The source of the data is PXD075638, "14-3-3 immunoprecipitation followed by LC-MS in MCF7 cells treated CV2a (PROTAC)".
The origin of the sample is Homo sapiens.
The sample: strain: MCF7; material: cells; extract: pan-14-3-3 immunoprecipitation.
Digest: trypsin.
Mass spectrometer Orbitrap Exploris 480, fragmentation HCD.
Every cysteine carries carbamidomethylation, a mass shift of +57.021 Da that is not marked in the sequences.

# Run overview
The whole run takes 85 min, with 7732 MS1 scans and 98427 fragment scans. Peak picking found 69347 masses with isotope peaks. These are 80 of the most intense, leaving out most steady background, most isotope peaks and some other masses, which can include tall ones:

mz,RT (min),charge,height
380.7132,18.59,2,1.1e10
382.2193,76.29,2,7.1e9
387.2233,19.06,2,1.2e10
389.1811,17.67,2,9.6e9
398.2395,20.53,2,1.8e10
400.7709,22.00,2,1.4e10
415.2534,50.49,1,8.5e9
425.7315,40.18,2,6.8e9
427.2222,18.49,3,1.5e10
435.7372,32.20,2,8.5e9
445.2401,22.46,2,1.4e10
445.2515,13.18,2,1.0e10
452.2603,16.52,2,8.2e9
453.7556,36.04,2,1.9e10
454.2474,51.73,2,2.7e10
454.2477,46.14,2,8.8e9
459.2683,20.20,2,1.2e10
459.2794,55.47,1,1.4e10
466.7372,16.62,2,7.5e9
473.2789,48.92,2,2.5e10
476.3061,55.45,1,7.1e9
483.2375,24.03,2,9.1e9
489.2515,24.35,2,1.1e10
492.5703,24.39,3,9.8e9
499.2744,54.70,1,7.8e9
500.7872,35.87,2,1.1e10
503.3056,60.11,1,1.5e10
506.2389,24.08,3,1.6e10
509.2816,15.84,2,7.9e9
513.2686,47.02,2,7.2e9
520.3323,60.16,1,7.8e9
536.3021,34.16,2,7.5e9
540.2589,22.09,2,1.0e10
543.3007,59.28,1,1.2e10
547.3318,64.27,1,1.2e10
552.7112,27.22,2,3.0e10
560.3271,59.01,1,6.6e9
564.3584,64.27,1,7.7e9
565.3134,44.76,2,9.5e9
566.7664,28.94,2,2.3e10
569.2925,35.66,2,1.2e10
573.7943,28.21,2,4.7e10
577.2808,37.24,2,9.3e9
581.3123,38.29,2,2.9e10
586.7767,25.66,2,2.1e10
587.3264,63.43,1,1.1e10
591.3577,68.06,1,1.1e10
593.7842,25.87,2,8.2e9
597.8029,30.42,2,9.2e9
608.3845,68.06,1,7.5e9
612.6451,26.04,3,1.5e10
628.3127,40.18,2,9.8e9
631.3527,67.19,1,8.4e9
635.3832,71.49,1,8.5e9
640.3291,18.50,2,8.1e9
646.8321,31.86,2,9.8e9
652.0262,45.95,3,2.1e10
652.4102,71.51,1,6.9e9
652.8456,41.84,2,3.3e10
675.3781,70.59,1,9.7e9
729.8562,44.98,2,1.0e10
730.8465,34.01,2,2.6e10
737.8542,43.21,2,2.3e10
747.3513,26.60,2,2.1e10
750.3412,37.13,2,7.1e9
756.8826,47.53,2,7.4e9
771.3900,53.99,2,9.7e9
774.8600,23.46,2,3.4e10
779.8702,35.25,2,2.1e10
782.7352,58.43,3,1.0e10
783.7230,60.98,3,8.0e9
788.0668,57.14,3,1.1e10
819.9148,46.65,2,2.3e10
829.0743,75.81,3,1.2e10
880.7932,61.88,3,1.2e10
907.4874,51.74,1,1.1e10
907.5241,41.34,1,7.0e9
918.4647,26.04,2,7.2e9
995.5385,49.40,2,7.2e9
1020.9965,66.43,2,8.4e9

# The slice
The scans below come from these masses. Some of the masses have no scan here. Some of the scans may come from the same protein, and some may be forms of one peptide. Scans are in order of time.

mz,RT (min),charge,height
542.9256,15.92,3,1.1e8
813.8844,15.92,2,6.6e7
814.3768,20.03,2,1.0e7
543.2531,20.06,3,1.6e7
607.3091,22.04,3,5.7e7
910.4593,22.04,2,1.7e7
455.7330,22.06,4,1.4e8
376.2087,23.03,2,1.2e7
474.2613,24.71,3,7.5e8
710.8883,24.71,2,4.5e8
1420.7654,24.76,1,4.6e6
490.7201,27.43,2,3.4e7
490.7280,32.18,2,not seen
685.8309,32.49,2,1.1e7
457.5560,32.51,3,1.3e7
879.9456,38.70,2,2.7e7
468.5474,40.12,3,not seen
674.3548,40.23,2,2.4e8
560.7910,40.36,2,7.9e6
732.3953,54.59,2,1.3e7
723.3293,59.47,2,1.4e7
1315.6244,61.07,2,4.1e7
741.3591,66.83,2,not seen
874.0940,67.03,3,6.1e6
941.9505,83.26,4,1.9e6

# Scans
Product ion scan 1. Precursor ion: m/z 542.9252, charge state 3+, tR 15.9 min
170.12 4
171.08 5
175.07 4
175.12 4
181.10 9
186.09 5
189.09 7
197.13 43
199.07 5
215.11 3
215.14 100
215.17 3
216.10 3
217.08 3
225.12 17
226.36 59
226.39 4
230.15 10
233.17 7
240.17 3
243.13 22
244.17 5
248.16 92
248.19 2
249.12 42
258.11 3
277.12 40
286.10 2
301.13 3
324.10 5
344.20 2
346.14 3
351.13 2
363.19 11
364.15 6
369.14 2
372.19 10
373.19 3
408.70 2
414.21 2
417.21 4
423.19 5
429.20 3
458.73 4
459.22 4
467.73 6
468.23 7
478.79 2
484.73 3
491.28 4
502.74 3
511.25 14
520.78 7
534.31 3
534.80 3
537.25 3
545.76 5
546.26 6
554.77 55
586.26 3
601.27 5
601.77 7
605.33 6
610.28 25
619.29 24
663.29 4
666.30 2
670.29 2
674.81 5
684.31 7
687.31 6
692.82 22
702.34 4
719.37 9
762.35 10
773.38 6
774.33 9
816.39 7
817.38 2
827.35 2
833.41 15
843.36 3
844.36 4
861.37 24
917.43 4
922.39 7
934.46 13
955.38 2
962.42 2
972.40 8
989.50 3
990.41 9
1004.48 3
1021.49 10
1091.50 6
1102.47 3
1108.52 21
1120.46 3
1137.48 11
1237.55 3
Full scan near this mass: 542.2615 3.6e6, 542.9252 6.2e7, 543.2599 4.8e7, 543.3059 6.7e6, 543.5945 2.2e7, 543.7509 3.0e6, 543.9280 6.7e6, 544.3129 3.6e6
Labelled peaks:
248.16,y2
363.19,y3
491.28,y4
605.33,y5
719.37,y6
833.41,y7
417.21,y7++
934.46,y8
467.73,y8++
1021.49,y9
511.25,y9++
1108.52,y10
554.77,y10++
619.29,y11++
692.82,y12++
243.13,b2
230.15,y2-H2O
702.34,y6-NH3
816.39,y7-NH3
408.70,y7-NH3++
917.43,y8-NH3
458.73,y8-H2O++
459.22,y8-NH3++
1004.48,y9-NH3
502.74,y9-NH3++
1091.50,y10-NH3
545.76,y10-H2O++
610.28,y11-H2O++
684.31,y12-NH3++
225.12,b2-H2O
372.19,b3-H2O
215.14,a2
537.25,precursor-NH3+++
171.08,internal ST-H2O
175.07,internal SS
189.09,internal ST
199.07,internal ES-H2O
216.10,internal TN
217.08,internal ES
249.12,internal FE-CO
277.12,internal FE
346.14,internal FES-H2O
364.15,internal FES
468.23,y8++ 13C
546.26,y10-H2O++ 13C
What it could be:
1. ELFESSTNNNKDTK, 99%
Protein: Unconventional myosin-VI (MYO6, Q9UM54)

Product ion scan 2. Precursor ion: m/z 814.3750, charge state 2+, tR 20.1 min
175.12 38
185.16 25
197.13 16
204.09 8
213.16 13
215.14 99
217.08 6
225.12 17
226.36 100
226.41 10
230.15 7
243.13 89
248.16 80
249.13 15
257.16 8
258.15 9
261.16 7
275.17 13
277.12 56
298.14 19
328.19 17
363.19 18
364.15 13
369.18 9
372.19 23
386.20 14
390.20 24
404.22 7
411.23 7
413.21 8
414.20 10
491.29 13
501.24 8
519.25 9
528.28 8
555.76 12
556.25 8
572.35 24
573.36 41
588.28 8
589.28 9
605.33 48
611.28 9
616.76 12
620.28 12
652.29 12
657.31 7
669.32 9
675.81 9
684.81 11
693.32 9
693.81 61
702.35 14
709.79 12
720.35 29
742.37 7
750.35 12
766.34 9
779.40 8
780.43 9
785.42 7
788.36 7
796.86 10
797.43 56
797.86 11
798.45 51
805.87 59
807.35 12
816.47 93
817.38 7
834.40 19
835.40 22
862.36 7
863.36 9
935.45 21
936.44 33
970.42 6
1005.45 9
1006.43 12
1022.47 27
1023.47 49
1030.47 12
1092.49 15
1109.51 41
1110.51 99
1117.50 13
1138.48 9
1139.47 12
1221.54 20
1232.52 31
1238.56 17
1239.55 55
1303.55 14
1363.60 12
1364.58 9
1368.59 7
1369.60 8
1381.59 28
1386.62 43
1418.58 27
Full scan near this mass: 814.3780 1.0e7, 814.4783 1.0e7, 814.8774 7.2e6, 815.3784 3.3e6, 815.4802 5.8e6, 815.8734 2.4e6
Compared with scan 1, this peptide measures about 0.98 Da heavier. The peaks in common include scan 1's b2, y2, y3, y4 and y5. Moved by the same mass: scan 1's y6 to 720.35, y7 to 834.40, y8 to 935.45, y9 to 1022.47, y10 to 1109.51.
Labelled peaks:
248.16,y2
363.19,y3
491.29,y4
605.33,y5
720.35,y6
834.40,y7
935.45,y8
1022.47,y9
1109.51,y10
1238.56,y11
243.13,b2
390.20,b3
519.25,b4
693.32,b6
230.15,y2-H2O
702.35,y6-H2O
817.38,y7-NH3
1005.45,y9-NH3
1092.49,y10-NH3
1221.54,y11-NH3
611.28,y11-NH3++
1368.59,y12-NH3
684.81,y12-NH3++
225.12,b2-H2O
372.19,b3-H2O
501.24,b4-H2O
588.28,b5-H2O
215.14,a2
805.87,precursor-NH3++
1369.60,y12-NH3 13C
What it could be:
1. ELFESSTNN(+0.98)NKDTK, 95%
Protein: Unconventional myosin-VI (MYO6, Q9UM54)

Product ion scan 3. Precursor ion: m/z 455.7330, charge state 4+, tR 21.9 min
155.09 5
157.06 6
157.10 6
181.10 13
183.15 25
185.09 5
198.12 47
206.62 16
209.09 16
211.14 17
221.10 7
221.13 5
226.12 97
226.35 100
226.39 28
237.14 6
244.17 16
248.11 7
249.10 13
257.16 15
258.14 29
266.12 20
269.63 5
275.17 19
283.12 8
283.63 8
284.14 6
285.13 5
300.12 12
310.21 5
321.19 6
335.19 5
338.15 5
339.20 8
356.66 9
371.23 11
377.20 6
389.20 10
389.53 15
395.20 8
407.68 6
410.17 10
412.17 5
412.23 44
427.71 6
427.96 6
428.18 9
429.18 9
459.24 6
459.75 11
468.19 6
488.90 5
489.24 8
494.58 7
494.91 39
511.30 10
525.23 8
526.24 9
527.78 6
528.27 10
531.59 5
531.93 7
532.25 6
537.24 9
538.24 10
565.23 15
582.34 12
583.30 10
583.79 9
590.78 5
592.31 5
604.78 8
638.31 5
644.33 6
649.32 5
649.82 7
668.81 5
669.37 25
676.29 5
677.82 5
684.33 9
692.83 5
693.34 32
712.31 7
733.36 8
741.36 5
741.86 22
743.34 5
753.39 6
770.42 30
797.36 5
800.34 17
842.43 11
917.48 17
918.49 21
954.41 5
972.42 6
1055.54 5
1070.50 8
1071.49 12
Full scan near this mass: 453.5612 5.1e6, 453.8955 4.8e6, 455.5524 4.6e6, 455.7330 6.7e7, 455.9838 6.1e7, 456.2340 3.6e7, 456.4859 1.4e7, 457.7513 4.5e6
Labelled peaks:
275.17,y2
412.23,y3
206.62,y3++
511.30,y4
582.34,y5
669.37,y6
335.19,y6++
770.42,y7
917.48,y8
459.24,y8++
527.78,y9++
649.32,y11++
692.83,y12++
741.36,y13++
494.58,y13+++
211.14,b2
339.20,b3
638.31,b6
257.16,y2-H2O
258.14,y2-NH3
395.20,y3-NH3
753.39,y7-NH3
377.20,y7-NH3++
684.33,y12-NH3++
321.19,b3-H2O
183.15,a2
428.18,internal QPSD
468.19,internal SDQH
525.23,internal PQPSD
712.31,internal PSDQHF
What it could be:
1. LPQPSDQHFTSAVHQK, 99%
Protein: Unconventional myosin-VI (MYO6, Q9UM54)

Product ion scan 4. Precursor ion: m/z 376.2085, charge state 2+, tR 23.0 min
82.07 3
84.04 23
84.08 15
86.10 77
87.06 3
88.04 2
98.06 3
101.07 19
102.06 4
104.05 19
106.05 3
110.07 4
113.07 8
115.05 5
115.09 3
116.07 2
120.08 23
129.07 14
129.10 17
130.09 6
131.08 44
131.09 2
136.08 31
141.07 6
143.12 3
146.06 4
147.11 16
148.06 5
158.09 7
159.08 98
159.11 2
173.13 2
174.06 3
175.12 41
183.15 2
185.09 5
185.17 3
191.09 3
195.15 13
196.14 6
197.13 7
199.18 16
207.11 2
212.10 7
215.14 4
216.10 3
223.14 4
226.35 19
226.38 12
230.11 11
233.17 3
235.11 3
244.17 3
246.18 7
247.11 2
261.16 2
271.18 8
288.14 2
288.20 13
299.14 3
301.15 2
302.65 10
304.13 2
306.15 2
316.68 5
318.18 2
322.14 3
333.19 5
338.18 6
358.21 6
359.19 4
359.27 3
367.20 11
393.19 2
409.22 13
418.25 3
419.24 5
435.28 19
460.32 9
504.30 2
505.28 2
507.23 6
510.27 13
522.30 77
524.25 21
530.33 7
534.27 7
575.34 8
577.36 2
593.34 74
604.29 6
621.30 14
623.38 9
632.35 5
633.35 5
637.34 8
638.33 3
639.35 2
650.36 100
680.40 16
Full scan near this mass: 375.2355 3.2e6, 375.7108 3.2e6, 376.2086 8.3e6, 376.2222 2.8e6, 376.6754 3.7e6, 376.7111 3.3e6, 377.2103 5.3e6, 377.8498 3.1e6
Labelled peaks:
175.12,y1
288.20,y2
435.28,y3
522.30,y4
593.34,y5
650.36,y6
159.08,b2
230.11,b3
158.09,y1-NH3
271.18,y2-NH3
418.25,y3-NH3
504.30,y4-H2O
505.28,y4-NH3
632.35,y6-H2O
316.68,y6-H2O++
141.07,b2-H2O
212.10,b3-H2O
299.14,b4-H2O
131.08,a2
367.20,precursor-H2O++
101.07,internal GA-CO
129.07,internal GA
207.11,internal SF-CO
216.10,internal GAS
233.17,internal FI-CO
235.11,internal SF
261.16,internal FI
306.15,internal ASF
86.10,imm. L/I
120.08,imm. F
What it could be:
1. TGASFIR, 99%
Protein: Unconventional myosin-VI (MYO6, Q9UM54)

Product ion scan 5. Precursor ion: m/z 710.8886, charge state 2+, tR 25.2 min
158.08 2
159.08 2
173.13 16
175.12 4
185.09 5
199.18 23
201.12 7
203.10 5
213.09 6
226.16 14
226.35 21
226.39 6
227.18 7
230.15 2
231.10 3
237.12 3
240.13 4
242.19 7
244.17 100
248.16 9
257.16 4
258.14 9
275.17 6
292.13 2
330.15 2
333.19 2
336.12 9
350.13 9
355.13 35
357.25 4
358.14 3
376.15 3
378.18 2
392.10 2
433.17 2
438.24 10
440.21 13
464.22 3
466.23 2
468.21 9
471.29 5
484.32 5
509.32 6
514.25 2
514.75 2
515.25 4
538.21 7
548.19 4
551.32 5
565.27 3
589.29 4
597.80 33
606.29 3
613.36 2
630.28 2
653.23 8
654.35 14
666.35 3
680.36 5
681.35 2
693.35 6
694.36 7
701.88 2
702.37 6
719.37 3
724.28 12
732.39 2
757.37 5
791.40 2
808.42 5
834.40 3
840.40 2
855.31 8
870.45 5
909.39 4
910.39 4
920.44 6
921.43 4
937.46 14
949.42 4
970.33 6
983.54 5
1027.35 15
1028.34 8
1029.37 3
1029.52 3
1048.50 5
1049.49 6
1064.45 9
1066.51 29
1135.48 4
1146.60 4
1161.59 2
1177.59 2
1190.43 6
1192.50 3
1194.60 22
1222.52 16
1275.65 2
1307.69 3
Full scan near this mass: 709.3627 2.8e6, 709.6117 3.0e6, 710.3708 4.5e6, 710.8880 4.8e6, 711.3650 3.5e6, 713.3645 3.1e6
Labelled peaks:
275.17,y2
438.24,y3
551.32,y4
680.36,y5
808.42,y6
937.46,y7
1066.51,y8
1194.60,y9
597.80,y9++
1307.69,y10
654.35,y10++
227.18,b2
484.32,b4
613.36,b5
870.45,b7
983.54,b8
1146.60,b9
257.16,y2-H2O
258.14,y2-NH3
791.40,y6-NH3
920.44,y7-NH3
1048.50,y8-H2O
1049.49,y8-NH3
589.29,y9-NH3++
199.18,a2
701.88,precursor-H2O++
What it could be:
1. ILKEEQELYQK, 99%
Protein: Unconventional myosin-VI (MYO6, Q9UM54)

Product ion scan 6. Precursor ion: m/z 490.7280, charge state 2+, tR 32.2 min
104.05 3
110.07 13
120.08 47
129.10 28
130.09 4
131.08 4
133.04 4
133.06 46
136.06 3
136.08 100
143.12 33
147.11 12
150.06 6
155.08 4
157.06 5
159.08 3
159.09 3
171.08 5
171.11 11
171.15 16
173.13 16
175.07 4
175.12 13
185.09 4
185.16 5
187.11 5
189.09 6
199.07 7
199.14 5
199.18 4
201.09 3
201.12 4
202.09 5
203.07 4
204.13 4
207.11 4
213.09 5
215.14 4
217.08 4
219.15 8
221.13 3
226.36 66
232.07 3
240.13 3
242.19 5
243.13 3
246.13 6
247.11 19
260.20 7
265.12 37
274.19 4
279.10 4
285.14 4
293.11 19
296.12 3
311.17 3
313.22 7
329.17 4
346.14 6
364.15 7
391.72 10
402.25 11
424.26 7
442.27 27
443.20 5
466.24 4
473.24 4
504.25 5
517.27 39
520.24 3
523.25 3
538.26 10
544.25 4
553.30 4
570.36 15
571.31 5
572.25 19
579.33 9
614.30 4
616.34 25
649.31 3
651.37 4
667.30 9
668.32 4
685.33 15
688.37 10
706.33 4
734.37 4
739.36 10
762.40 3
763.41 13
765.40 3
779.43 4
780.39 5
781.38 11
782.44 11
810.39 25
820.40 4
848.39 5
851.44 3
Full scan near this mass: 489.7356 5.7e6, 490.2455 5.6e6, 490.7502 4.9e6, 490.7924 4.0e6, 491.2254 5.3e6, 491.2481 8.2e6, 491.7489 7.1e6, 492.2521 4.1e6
Labelled peaks:
133.06,y1
296.12,y2
159.08,b2
443.20,b4
572.25,b5
685.33,b6
848.39,b7
279.10,y2-NH3
520.24,y4-H2O
131.08,a2
544.25,a5
820.40,a7
110.07,imm. H
120.08,imm. F
136.08,imm. Y
What it could be:
1. ASFHELYN, 50%
Protein: Unconventional myosin-VI (MYO6, Q9UM54), if the peptide is right

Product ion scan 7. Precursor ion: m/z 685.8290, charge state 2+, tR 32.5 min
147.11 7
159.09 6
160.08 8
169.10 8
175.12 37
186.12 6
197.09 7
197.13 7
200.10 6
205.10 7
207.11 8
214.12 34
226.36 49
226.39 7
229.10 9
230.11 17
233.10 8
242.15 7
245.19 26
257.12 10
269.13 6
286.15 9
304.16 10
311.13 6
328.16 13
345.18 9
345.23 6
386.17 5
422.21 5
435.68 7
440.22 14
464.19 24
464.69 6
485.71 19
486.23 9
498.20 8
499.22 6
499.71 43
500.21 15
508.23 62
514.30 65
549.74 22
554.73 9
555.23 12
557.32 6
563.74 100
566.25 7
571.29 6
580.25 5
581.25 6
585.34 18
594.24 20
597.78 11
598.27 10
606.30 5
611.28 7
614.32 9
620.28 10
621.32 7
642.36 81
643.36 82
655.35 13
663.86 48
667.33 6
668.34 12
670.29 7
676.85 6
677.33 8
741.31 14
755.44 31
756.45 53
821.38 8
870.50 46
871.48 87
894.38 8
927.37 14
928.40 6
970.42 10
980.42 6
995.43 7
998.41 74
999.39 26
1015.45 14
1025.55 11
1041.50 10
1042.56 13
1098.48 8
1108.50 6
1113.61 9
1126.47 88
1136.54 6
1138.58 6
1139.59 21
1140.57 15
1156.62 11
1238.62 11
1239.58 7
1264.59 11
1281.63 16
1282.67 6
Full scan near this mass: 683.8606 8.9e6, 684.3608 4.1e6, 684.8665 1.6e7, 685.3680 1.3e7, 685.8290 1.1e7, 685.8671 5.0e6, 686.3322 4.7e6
Labelled peaks:
245.19,y2
233.10,b2
594.24,b5
741.31,b6
435.68,b7++
927.37,b8
464.19,b8++
998.41,b9
499.71,b9++
1126.47,b10
563.74,b10++
620.28,b11++
554.73,b10-H2O++
555.23,b10-NH3++
611.28,b11-H2O++
205.10,a2
566.25,a5
970.42,a9
1098.48,a10
257.12,internal GAQ
386.17,internal EGAQ
What it could be:
1. MTSHHFEGAQIL, 99%
Protein: Unconventional myosin-VI (MYO6, Q9UM54)

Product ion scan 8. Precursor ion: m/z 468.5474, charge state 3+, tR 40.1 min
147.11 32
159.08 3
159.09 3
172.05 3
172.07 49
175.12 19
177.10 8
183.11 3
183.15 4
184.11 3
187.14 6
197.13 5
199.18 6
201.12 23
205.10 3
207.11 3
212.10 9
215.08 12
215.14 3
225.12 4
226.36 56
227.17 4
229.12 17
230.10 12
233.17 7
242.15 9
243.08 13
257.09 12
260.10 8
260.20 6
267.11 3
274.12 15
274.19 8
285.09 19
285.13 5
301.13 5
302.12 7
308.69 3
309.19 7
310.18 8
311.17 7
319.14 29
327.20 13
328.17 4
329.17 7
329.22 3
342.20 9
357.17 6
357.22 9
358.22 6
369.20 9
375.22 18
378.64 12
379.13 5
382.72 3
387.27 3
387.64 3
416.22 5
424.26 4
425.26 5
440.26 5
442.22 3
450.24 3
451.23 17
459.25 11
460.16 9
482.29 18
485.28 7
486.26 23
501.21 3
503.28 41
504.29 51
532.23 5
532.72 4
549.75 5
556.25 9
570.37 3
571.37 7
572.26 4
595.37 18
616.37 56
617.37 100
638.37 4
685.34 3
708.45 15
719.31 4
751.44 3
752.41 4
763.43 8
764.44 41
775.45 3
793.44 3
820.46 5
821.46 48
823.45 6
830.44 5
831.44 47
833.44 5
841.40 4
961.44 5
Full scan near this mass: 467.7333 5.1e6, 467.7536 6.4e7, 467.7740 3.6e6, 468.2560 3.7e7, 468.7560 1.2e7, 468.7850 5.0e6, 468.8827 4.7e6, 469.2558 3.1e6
Labelled peaks:
147.11,y1
310.18,y2
556.25,y4
719.31,y5
961.44,y7
549.75,y8++
159.08,b2
572.26,b5
685.34,b6
What it could be:
1. ASFHELYN(+0.98)MYK, 65%
Protein: Unconventional myosin-VI (MYO6, Q9UM54), if the peptide is right

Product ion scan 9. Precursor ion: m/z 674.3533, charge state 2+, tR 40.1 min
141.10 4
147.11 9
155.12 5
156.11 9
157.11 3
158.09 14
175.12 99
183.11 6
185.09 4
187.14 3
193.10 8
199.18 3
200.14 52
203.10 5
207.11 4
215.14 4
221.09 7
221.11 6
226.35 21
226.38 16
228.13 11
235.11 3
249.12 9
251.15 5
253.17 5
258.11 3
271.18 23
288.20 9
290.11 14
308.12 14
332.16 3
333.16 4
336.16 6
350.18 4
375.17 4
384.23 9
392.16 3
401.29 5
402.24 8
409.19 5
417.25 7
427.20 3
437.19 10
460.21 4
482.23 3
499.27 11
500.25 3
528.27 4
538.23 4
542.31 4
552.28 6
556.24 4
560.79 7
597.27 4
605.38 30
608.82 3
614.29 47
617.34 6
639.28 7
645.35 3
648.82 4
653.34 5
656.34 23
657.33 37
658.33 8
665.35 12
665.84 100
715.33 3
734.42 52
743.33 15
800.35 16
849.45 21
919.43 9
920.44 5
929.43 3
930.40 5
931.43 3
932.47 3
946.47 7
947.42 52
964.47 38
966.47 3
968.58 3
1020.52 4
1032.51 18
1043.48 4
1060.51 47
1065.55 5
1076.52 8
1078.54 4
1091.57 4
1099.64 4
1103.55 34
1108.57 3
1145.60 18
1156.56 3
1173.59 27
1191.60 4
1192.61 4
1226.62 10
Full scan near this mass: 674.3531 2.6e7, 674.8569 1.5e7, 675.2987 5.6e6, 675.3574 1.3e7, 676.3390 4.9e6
Labelled peaks:
175.12,y1
288.20,y2
401.29,y3
605.38,y5
734.42,y6
849.45,y7
964.47,y8
560.79,y9++
617.34,y10++
228.13,b2
384.23,b3
499.27,b4
614.29,b5
743.33,b6
800.35,b7
947.42,b8
1060.51,b9
1173.59,b10
157.11,y1-H2O
158.09,y1-NH3
271.18,y2-NH3
946.47,y8-H2O
1103.55,y9-NH3
552.28,y9-NH3++
608.82,y10-NH3++
482.23,b4-NH3
597.27,b5-NH3
930.40,b8-NH3
1043.48,b9-NH3
1156.56,b10-NH3
200.14,a2
715.33,a6
919.43,a8
1032.51,a9
1145.60,a10
665.35,precursor-H2O++
665.84,precursor-NH3++
What it could be:
1. NIRDDEGFIIR, 99%
Protein: Unconventional myosin-VI (MYO6, Q9UM54)

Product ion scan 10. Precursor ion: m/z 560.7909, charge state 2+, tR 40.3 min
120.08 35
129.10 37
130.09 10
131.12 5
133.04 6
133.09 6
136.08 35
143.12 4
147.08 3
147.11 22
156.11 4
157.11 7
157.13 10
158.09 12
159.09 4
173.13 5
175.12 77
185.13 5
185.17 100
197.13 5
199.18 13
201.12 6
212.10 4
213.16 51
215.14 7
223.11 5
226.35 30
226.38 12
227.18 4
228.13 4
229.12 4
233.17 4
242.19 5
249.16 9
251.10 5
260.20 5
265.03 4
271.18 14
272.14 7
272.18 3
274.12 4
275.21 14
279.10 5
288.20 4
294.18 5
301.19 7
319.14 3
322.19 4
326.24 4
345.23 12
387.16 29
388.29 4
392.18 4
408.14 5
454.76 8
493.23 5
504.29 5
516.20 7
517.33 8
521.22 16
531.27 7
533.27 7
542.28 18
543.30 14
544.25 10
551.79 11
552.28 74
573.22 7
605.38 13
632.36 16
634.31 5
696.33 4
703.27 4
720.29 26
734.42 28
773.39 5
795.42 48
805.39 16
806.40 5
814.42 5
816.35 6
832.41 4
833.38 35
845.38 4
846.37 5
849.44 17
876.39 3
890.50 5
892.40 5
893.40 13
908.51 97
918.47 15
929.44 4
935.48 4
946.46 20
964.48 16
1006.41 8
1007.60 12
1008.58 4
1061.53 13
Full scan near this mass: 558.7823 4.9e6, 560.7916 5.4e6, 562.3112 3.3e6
Relative to scan 9, this peptide measures about 227.12 Da lighter. The peaks in common include scan 9's y1, y2, y5, y6, y7 and y8. Moved by the same mass: scan 9's b4 to 272.14 (b2 here), b5 to 387.16 (b3 here), b7 to 573.22 (b5 here), b8 to 720.29 (b6 here), b9 to 833.38 (b7 here).
Labelled peaks:
175.12,y1
288.20,y2
605.38,y5
734.42,y6
849.44,y7
964.48,y8
272.14,b2
387.16,b3
573.22,b5
720.29,b6
833.38,b7
946.46,b8
157.11,y1-H2O
158.09,y1-NH3
271.18,y2-NH3
832.41,y7-NH3
703.27,b6-NH3
816.35,b7-NH3
929.44,b8-NH3
805.39,a7
918.47,a8
551.79,precursor-H2O++
552.28,precursor-NH3++
120.08,imm. F
What it could be:
1. RDDEGFIIR, 99%
Protein: Unconventional myosin-VI (MYO6, Q9UM54)

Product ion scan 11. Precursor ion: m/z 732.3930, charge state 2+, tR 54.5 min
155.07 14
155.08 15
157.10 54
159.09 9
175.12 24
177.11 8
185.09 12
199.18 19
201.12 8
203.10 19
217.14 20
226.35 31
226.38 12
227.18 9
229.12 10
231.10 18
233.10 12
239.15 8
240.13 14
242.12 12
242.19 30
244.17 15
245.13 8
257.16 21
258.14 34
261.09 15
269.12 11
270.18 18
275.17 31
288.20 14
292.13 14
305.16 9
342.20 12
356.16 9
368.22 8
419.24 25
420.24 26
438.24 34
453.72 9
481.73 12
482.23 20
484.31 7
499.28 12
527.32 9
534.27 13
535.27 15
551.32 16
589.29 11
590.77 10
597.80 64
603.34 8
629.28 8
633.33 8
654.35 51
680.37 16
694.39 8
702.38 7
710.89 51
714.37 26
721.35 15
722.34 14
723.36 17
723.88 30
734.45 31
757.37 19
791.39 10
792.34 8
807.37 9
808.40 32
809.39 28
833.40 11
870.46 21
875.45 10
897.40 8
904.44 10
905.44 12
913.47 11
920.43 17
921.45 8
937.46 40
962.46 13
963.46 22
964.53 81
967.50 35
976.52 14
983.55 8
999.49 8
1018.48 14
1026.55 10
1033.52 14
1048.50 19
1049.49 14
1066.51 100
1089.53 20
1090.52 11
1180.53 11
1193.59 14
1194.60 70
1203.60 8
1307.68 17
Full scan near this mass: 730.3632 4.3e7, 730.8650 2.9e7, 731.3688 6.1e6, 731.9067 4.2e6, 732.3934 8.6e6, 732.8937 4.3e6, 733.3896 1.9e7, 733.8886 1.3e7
Compared with scan 5, this peptide measures about 43.01 Da heavier. The peaks in common include that scan's y4, y5, y7, y8, y9, y9++, y10 and y10++. Shifted by that mass: scan 5's b2 to 270.18, b4 to 527.32, b7 to 913.47, b8 to 1026.55.
Labelled peaks:
275.17,y2
438.24,y3
551.32,y4
680.37,y5
937.46,y7
1066.51,y8
1194.60,y9
597.80,y9++
1307.68,y10
654.35,y10++
157.10,b1
270.18,b2
527.32,b4
913.47,b7
1026.55,b8
257.16,y2-H2O
258.14,y2-NH3
791.39,y6-NH3
920.43,y7-NH3
1048.50,y8-H2O
1049.49,y8-NH3
589.29,y9-NH3++
242.19,a2
723.88,precursor-NH3++
What it could be:
1. (+43.01)-ILKEEQELYQK, 90%
Protein: Unconventional myosin-VI (MYO6, Q9UM54)

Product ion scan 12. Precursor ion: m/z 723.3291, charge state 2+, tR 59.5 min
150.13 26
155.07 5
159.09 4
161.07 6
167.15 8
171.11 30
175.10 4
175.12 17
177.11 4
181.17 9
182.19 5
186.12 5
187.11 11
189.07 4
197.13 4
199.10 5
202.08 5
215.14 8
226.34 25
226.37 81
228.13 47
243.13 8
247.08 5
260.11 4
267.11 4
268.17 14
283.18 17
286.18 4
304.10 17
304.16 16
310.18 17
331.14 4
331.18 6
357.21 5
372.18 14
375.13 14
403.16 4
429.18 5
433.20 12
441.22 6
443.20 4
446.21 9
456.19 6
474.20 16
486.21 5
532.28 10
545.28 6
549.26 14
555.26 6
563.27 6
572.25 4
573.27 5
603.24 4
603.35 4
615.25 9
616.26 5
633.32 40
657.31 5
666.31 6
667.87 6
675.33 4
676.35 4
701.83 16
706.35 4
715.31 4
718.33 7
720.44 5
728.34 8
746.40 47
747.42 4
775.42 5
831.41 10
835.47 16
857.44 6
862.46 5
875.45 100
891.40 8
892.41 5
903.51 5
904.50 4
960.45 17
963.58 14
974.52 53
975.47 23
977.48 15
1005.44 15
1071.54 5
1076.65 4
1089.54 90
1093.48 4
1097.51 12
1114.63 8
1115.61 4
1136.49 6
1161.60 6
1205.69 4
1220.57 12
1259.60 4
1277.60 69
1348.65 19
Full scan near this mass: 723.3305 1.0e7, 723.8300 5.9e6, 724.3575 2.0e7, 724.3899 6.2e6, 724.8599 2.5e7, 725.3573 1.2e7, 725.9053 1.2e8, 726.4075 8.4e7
Labelled peaks:
310.18,y2
441.22,y3
555.26,y4
718.33,y5
831.41,y6
960.45,y7
1097.51,y8
549.26,y8++
666.31,y10++
202.08,b2
486.21,b4
615.25,b5
728.34,b6
891.40,b7
446.21,b7++
1005.44,b8
1136.49,b9
657.31,y10-H2O++
331.14,b3-H2O
What it could be:
1. (+43.01)-ASFHELYNMYK, 30%
Protein: Unconventional myosin-VI (MYO6, Q9UM54), if the peptide is right

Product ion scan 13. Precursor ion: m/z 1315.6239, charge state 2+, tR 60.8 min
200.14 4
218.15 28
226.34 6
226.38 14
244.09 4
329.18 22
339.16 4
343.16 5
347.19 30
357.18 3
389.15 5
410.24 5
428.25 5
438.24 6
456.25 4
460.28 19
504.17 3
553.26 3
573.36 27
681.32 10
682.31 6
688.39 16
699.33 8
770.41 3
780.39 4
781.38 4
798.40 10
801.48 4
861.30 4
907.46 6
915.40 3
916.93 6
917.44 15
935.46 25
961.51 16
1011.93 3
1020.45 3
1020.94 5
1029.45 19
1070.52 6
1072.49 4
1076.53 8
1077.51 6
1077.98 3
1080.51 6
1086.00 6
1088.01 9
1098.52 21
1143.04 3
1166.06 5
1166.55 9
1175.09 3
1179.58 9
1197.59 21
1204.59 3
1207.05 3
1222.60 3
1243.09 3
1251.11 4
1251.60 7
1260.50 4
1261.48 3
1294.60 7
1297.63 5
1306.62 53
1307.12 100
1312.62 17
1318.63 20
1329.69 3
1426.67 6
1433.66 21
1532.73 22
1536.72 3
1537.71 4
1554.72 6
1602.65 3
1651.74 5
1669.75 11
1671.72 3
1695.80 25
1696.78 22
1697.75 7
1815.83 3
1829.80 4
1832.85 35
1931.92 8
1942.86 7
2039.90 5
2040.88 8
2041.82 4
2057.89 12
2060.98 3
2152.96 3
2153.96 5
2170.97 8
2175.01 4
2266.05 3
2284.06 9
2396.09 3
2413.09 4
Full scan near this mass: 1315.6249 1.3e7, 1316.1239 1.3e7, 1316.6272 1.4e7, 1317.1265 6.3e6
Labelled peaks:
218.15,y2
347.19,y3
460.28,y4
573.36,y5
688.39,y6
801.48,y7
961.51,y8
1076.53,y9
1204.59,y10
1318.63,y11
1433.66,y12
1532.73,y13
1695.80,y14
1832.85,y15
916.93,y15++
1931.92,y16
2060.98,y17
2175.01,y18
1088.01,y18++
1166.06,y20++
1222.60,y21++
1251.11,y22++
357.18,b4
456.25,b5
699.33,b7
798.40,b8
935.46,b9
1098.52,b10
1197.59,b11
1312.62,b12
1426.67,b13
1554.72,b14
1669.75,b15
915.40,b16++
1942.86,b17
2057.89,b18
1029.45,b18++
2170.97,b19
1086.00,b19++
2284.06,b20
2413.09,b21
1207.05,b21++
200.14,y2-H2O
329.18,y3-H2O
1815.83,y15-NH3
339.16,b4-H2O
438.24,b5-H2O
553.26,b6-NH3
681.32,b7-H2O
682.31,b7-NH3
780.39,b8-H2O
781.38,b8-NH3
917.44,b9-H2O
1080.51,b10-H2O
1179.58,b11-H2O
1294.60,b12-H2O
1536.72,b14-H2O
1537.71,b14-NH3
1651.74,b15-H2O
2039.90,b18-H2O
2040.88,b18-NH3
1020.45,b18-H2O++
1020.94,b18-NH3++
2152.96,b19-H2O
2153.96,b19-NH3
2266.05,b20-H2O
2396.09,b21-NH3
428.25,a5
770.41,a8
907.46,a9
1070.52,a10
1306.62,precursor-H2O++
1307.12,precursor-NH3++
244.09,internal NE
343.16,internal VNE
389.15,internal DCI
504.17,internal DCID
1166.55,y20++ 13C
1251.60,y22++ 13C
What it could be:
1. EGLGVNEVHYVDNQDCIDLIEAK, 99%
Protein: Unconventional myosin-VI (MYO6, Q9UM54)

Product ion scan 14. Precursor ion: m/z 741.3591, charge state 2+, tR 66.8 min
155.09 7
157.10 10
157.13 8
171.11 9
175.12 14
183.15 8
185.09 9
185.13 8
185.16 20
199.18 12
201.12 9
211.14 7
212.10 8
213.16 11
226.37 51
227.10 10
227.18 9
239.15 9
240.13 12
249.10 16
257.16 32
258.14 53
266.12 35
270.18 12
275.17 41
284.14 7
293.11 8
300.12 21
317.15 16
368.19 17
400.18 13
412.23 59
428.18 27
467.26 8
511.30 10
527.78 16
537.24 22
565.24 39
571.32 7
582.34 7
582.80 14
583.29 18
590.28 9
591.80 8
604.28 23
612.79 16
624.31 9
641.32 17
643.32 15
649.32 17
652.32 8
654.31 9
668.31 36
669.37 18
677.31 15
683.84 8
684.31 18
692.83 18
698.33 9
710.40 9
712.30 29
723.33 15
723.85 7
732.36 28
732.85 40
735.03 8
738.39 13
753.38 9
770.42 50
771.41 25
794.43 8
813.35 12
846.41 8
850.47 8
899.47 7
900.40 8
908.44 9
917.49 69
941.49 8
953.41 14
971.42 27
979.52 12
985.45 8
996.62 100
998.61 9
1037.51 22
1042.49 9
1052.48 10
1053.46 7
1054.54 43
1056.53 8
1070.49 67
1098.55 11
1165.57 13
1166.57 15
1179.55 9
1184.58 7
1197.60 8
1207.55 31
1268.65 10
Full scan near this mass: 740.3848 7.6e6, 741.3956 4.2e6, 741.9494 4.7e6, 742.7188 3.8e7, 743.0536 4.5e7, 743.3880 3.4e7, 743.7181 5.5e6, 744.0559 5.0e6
Relative to scan 3, the neutral mass is about 338.20 Da lighter. Shared peaks include that scan's y3, y4, y6, y7, y8, y9++, y11++ and y12++.
Labelled peaks:
275.17,y2
412.23,y3
511.30,y4
669.37,y6
770.42,y7
917.49,y8
1054.54,y9
527.78,y9++
591.80,y10++
649.32,y11++
692.83,y12++
185.09,b2
300.12,b3
428.18,b4
565.24,b5
712.30,b6
813.35,b7
971.42,b9
1070.49,b10
1207.55,b11
604.28,b11++
668.31,b12++
257.16,y2-H2O
258.14,y2-NH3
753.38,y7-NH3
899.47,y8-H2O
1165.57,y10-NH3
582.80,y10-H2O++
583.29,y10-NH3++
953.41,b9-H2O
1052.48,b10-H2O
1053.46,b10-NH3
157.10,a2
400.18,a4
537.24,a5
684.31,a6
1042.49,a10
1179.55,a11
732.36,precursor-H2O++
732.85,precursor-NH3++
171.11,internal AV
266.12,internal QH
1166.57,y10-NH3 13C
What it could be:
1. PSDQHFTSAVHQK, 99%
Protein: Unconventional myosin-VI (MYO6, Q9UM54)

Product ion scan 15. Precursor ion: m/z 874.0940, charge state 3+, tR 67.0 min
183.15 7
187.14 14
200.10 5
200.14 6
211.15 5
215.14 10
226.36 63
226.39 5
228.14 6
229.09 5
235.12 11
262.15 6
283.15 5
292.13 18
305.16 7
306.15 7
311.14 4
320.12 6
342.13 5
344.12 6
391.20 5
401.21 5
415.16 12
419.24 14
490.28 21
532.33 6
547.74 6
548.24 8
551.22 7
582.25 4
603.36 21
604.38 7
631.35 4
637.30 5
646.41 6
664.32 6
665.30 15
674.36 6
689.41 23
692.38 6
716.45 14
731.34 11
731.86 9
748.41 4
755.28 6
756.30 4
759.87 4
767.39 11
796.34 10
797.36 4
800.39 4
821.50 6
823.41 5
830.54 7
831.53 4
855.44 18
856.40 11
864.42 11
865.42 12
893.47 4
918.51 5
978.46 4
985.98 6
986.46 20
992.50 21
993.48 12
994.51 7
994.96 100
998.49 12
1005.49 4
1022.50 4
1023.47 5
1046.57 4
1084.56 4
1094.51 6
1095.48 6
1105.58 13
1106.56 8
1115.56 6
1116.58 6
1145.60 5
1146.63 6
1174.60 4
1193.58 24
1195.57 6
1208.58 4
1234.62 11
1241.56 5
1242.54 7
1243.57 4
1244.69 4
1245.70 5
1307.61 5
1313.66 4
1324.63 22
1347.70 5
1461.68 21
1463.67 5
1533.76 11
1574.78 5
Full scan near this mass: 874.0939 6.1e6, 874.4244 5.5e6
Labelled peaks:
262.15,y2
391.20,y3
551.22,y4
664.32,y5
864.42,y7
993.48,y8
1106.56,y9
1193.58,y10
1324.63,y11
1461.68,y12
731.34,y12++
1574.78,y13
823.41,y14++
994.96,y17++
1307.61,y11-NH3
985.98,y17-H2O++
986.46,y17-NH3++
344.12,internal NND
415.16,internal NNDA
865.42,y7 13C
What it could be:
1. QFVEKNNDALHMSLESLICESR, 99%
Protein: Unconventional myosin-VI (MYO6, Q9UM54)

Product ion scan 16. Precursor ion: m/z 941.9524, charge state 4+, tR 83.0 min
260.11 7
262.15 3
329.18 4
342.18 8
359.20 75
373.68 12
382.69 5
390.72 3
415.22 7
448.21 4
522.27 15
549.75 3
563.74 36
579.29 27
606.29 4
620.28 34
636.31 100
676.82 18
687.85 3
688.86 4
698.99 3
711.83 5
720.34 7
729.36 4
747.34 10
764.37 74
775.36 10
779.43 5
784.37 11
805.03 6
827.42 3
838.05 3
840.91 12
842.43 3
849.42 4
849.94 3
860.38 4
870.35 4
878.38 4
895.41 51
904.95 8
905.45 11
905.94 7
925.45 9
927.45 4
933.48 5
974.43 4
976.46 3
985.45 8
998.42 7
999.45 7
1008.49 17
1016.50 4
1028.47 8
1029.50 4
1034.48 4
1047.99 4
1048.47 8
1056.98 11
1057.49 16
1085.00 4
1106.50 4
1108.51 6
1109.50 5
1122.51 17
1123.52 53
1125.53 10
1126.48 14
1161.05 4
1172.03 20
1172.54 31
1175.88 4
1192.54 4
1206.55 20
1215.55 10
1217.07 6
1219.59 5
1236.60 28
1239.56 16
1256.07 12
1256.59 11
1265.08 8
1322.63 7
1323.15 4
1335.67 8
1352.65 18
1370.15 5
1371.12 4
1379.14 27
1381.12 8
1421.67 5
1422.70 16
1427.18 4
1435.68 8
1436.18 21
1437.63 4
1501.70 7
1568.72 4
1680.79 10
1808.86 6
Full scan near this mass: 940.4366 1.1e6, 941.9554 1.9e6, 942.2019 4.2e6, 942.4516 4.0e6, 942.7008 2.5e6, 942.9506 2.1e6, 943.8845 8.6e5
Relative to scan 7, this peptide measures about 2394.14 Da heavier. Recurring here: that scan's b9, b10, b10++ and b11++.
Labelled peaks:
262.15,y2
359.20,y3
522.27,y4
579.29,y5
636.31,y6
764.37,y7
382.69,y7++
895.41,y8
448.21,y8++
1008.49,y9
1123.52,y10
1236.60,y11
1335.67,y12
1422.70,y13
870.35,b7
998.42,b9
1126.48,b10
563.74,b10++
1239.56,b11
620.28,b11++
1352.65,b12
676.82,b12++
720.34,b13++
784.37,b14++
1680.79,b15
840.91,b15++
1808.86,b16
904.95,b16++
1028.47,b18++
1056.98,b19++
1122.51,b20++
1172.03,b21++
1215.55,b22++
1265.08,b23++
1379.14,b25++
1435.68,b26++
342.18,y3-NH3
747.34,y7-NH3
373.68,y7-H2O++
878.38,y8-NH3
1106.50,y10-NH3
1219.59,y11-NH3
1034.48,y19-NH3++
1421.67,b13-H2O
711.83,b13-NH3++
775.36,b14-H2O++
1047.99,b19-H2O++
1048.47,b19-NH3++
1206.55,b22-H2O++
1256.07,b23-H2O++
1256.59,b23-NH3++
1370.15,b25-H2O++
1427.18,b26-NH3++
260.11,internal MQ
329.18,internal LSQ
415.22,internal SVLD
905.45,b16++ 13C
1057.49,b19++ 13C
1172.54,b21++ 13C
1436.18,b26++ 13C
What it could be:
1. MTSHHFEGAQILSQLQCSGMVSVLDLMQGGYPSR, 90%
Protein: Unconventional myosin-VI (MYO6, Q9UM54)

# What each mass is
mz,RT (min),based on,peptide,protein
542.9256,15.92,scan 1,ELFESSTNNNKDTK,MYO6
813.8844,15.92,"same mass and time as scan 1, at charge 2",ELFESSTNNNKDTK,MYO6
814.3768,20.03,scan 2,ELFESSTNN(+0.98)NKDTK,MYO6
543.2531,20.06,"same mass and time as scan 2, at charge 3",ELFESSTNN(+0.98)NKDTK,MYO6
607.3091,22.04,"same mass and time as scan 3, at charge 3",LPQPSDQHFTSAVHQK,MYO6
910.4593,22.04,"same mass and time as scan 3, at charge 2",LPQPSDQHFTSAVHQK,MYO6
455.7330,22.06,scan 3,LPQPSDQHFTSAVHQK,MYO6
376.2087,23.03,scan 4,TGASFIR,MYO6
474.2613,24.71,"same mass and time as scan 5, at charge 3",ILKEEQELYQK,MYO6
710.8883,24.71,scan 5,ILKEEQELYQK,MYO6
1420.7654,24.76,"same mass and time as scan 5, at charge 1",ILKEEQELYQK,MYO6
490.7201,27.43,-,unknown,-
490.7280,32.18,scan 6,ASFHELYN (only a guess),"MYO6, if the peptide is right"
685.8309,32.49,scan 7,MTSHHFEGAQIL,MYO6
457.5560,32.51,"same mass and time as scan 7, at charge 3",MTSHHFEGAQIL,MYO6
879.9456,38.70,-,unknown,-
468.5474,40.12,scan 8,ASFHELYN(+0.98)MYK (uncertain),"MYO6, if the peptide is right"
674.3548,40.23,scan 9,NIRDDEGFIIR,MYO6
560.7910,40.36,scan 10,RDDEGFIIR,MYO6
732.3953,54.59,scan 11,(+43.01)-ILKEEQELYQK,MYO6
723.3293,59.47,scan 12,(+43.01)-ASFHELYNMYK (only a guess),"MYO6, if the peptide is right"
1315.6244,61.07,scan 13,EGLGVNEVHYVDNQDCIDLIEAK,MYO6
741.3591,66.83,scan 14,PSDQHFTSAVHQK,MYO6
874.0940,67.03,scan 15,QFVEKNNDALHMSLESLICESR,MYO6
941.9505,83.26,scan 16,MTSHHFEGAQILSQLQCSGMVSVLDLMQGGYPSR,MYO6

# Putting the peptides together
- Scans 1, 2, 3, 4, 5, 7, 9, 10, 11, 13, 14, 15 and 16: 11 peptides of Unconventional myosin-VI (MYO6, Q9UM54). These scans cover residues 488-521, 535-550, 570-580, 592-613, 619-632, 661-667 and 675-708 of its 1294 residues. Scans 6, 8 and 12 may belong here too.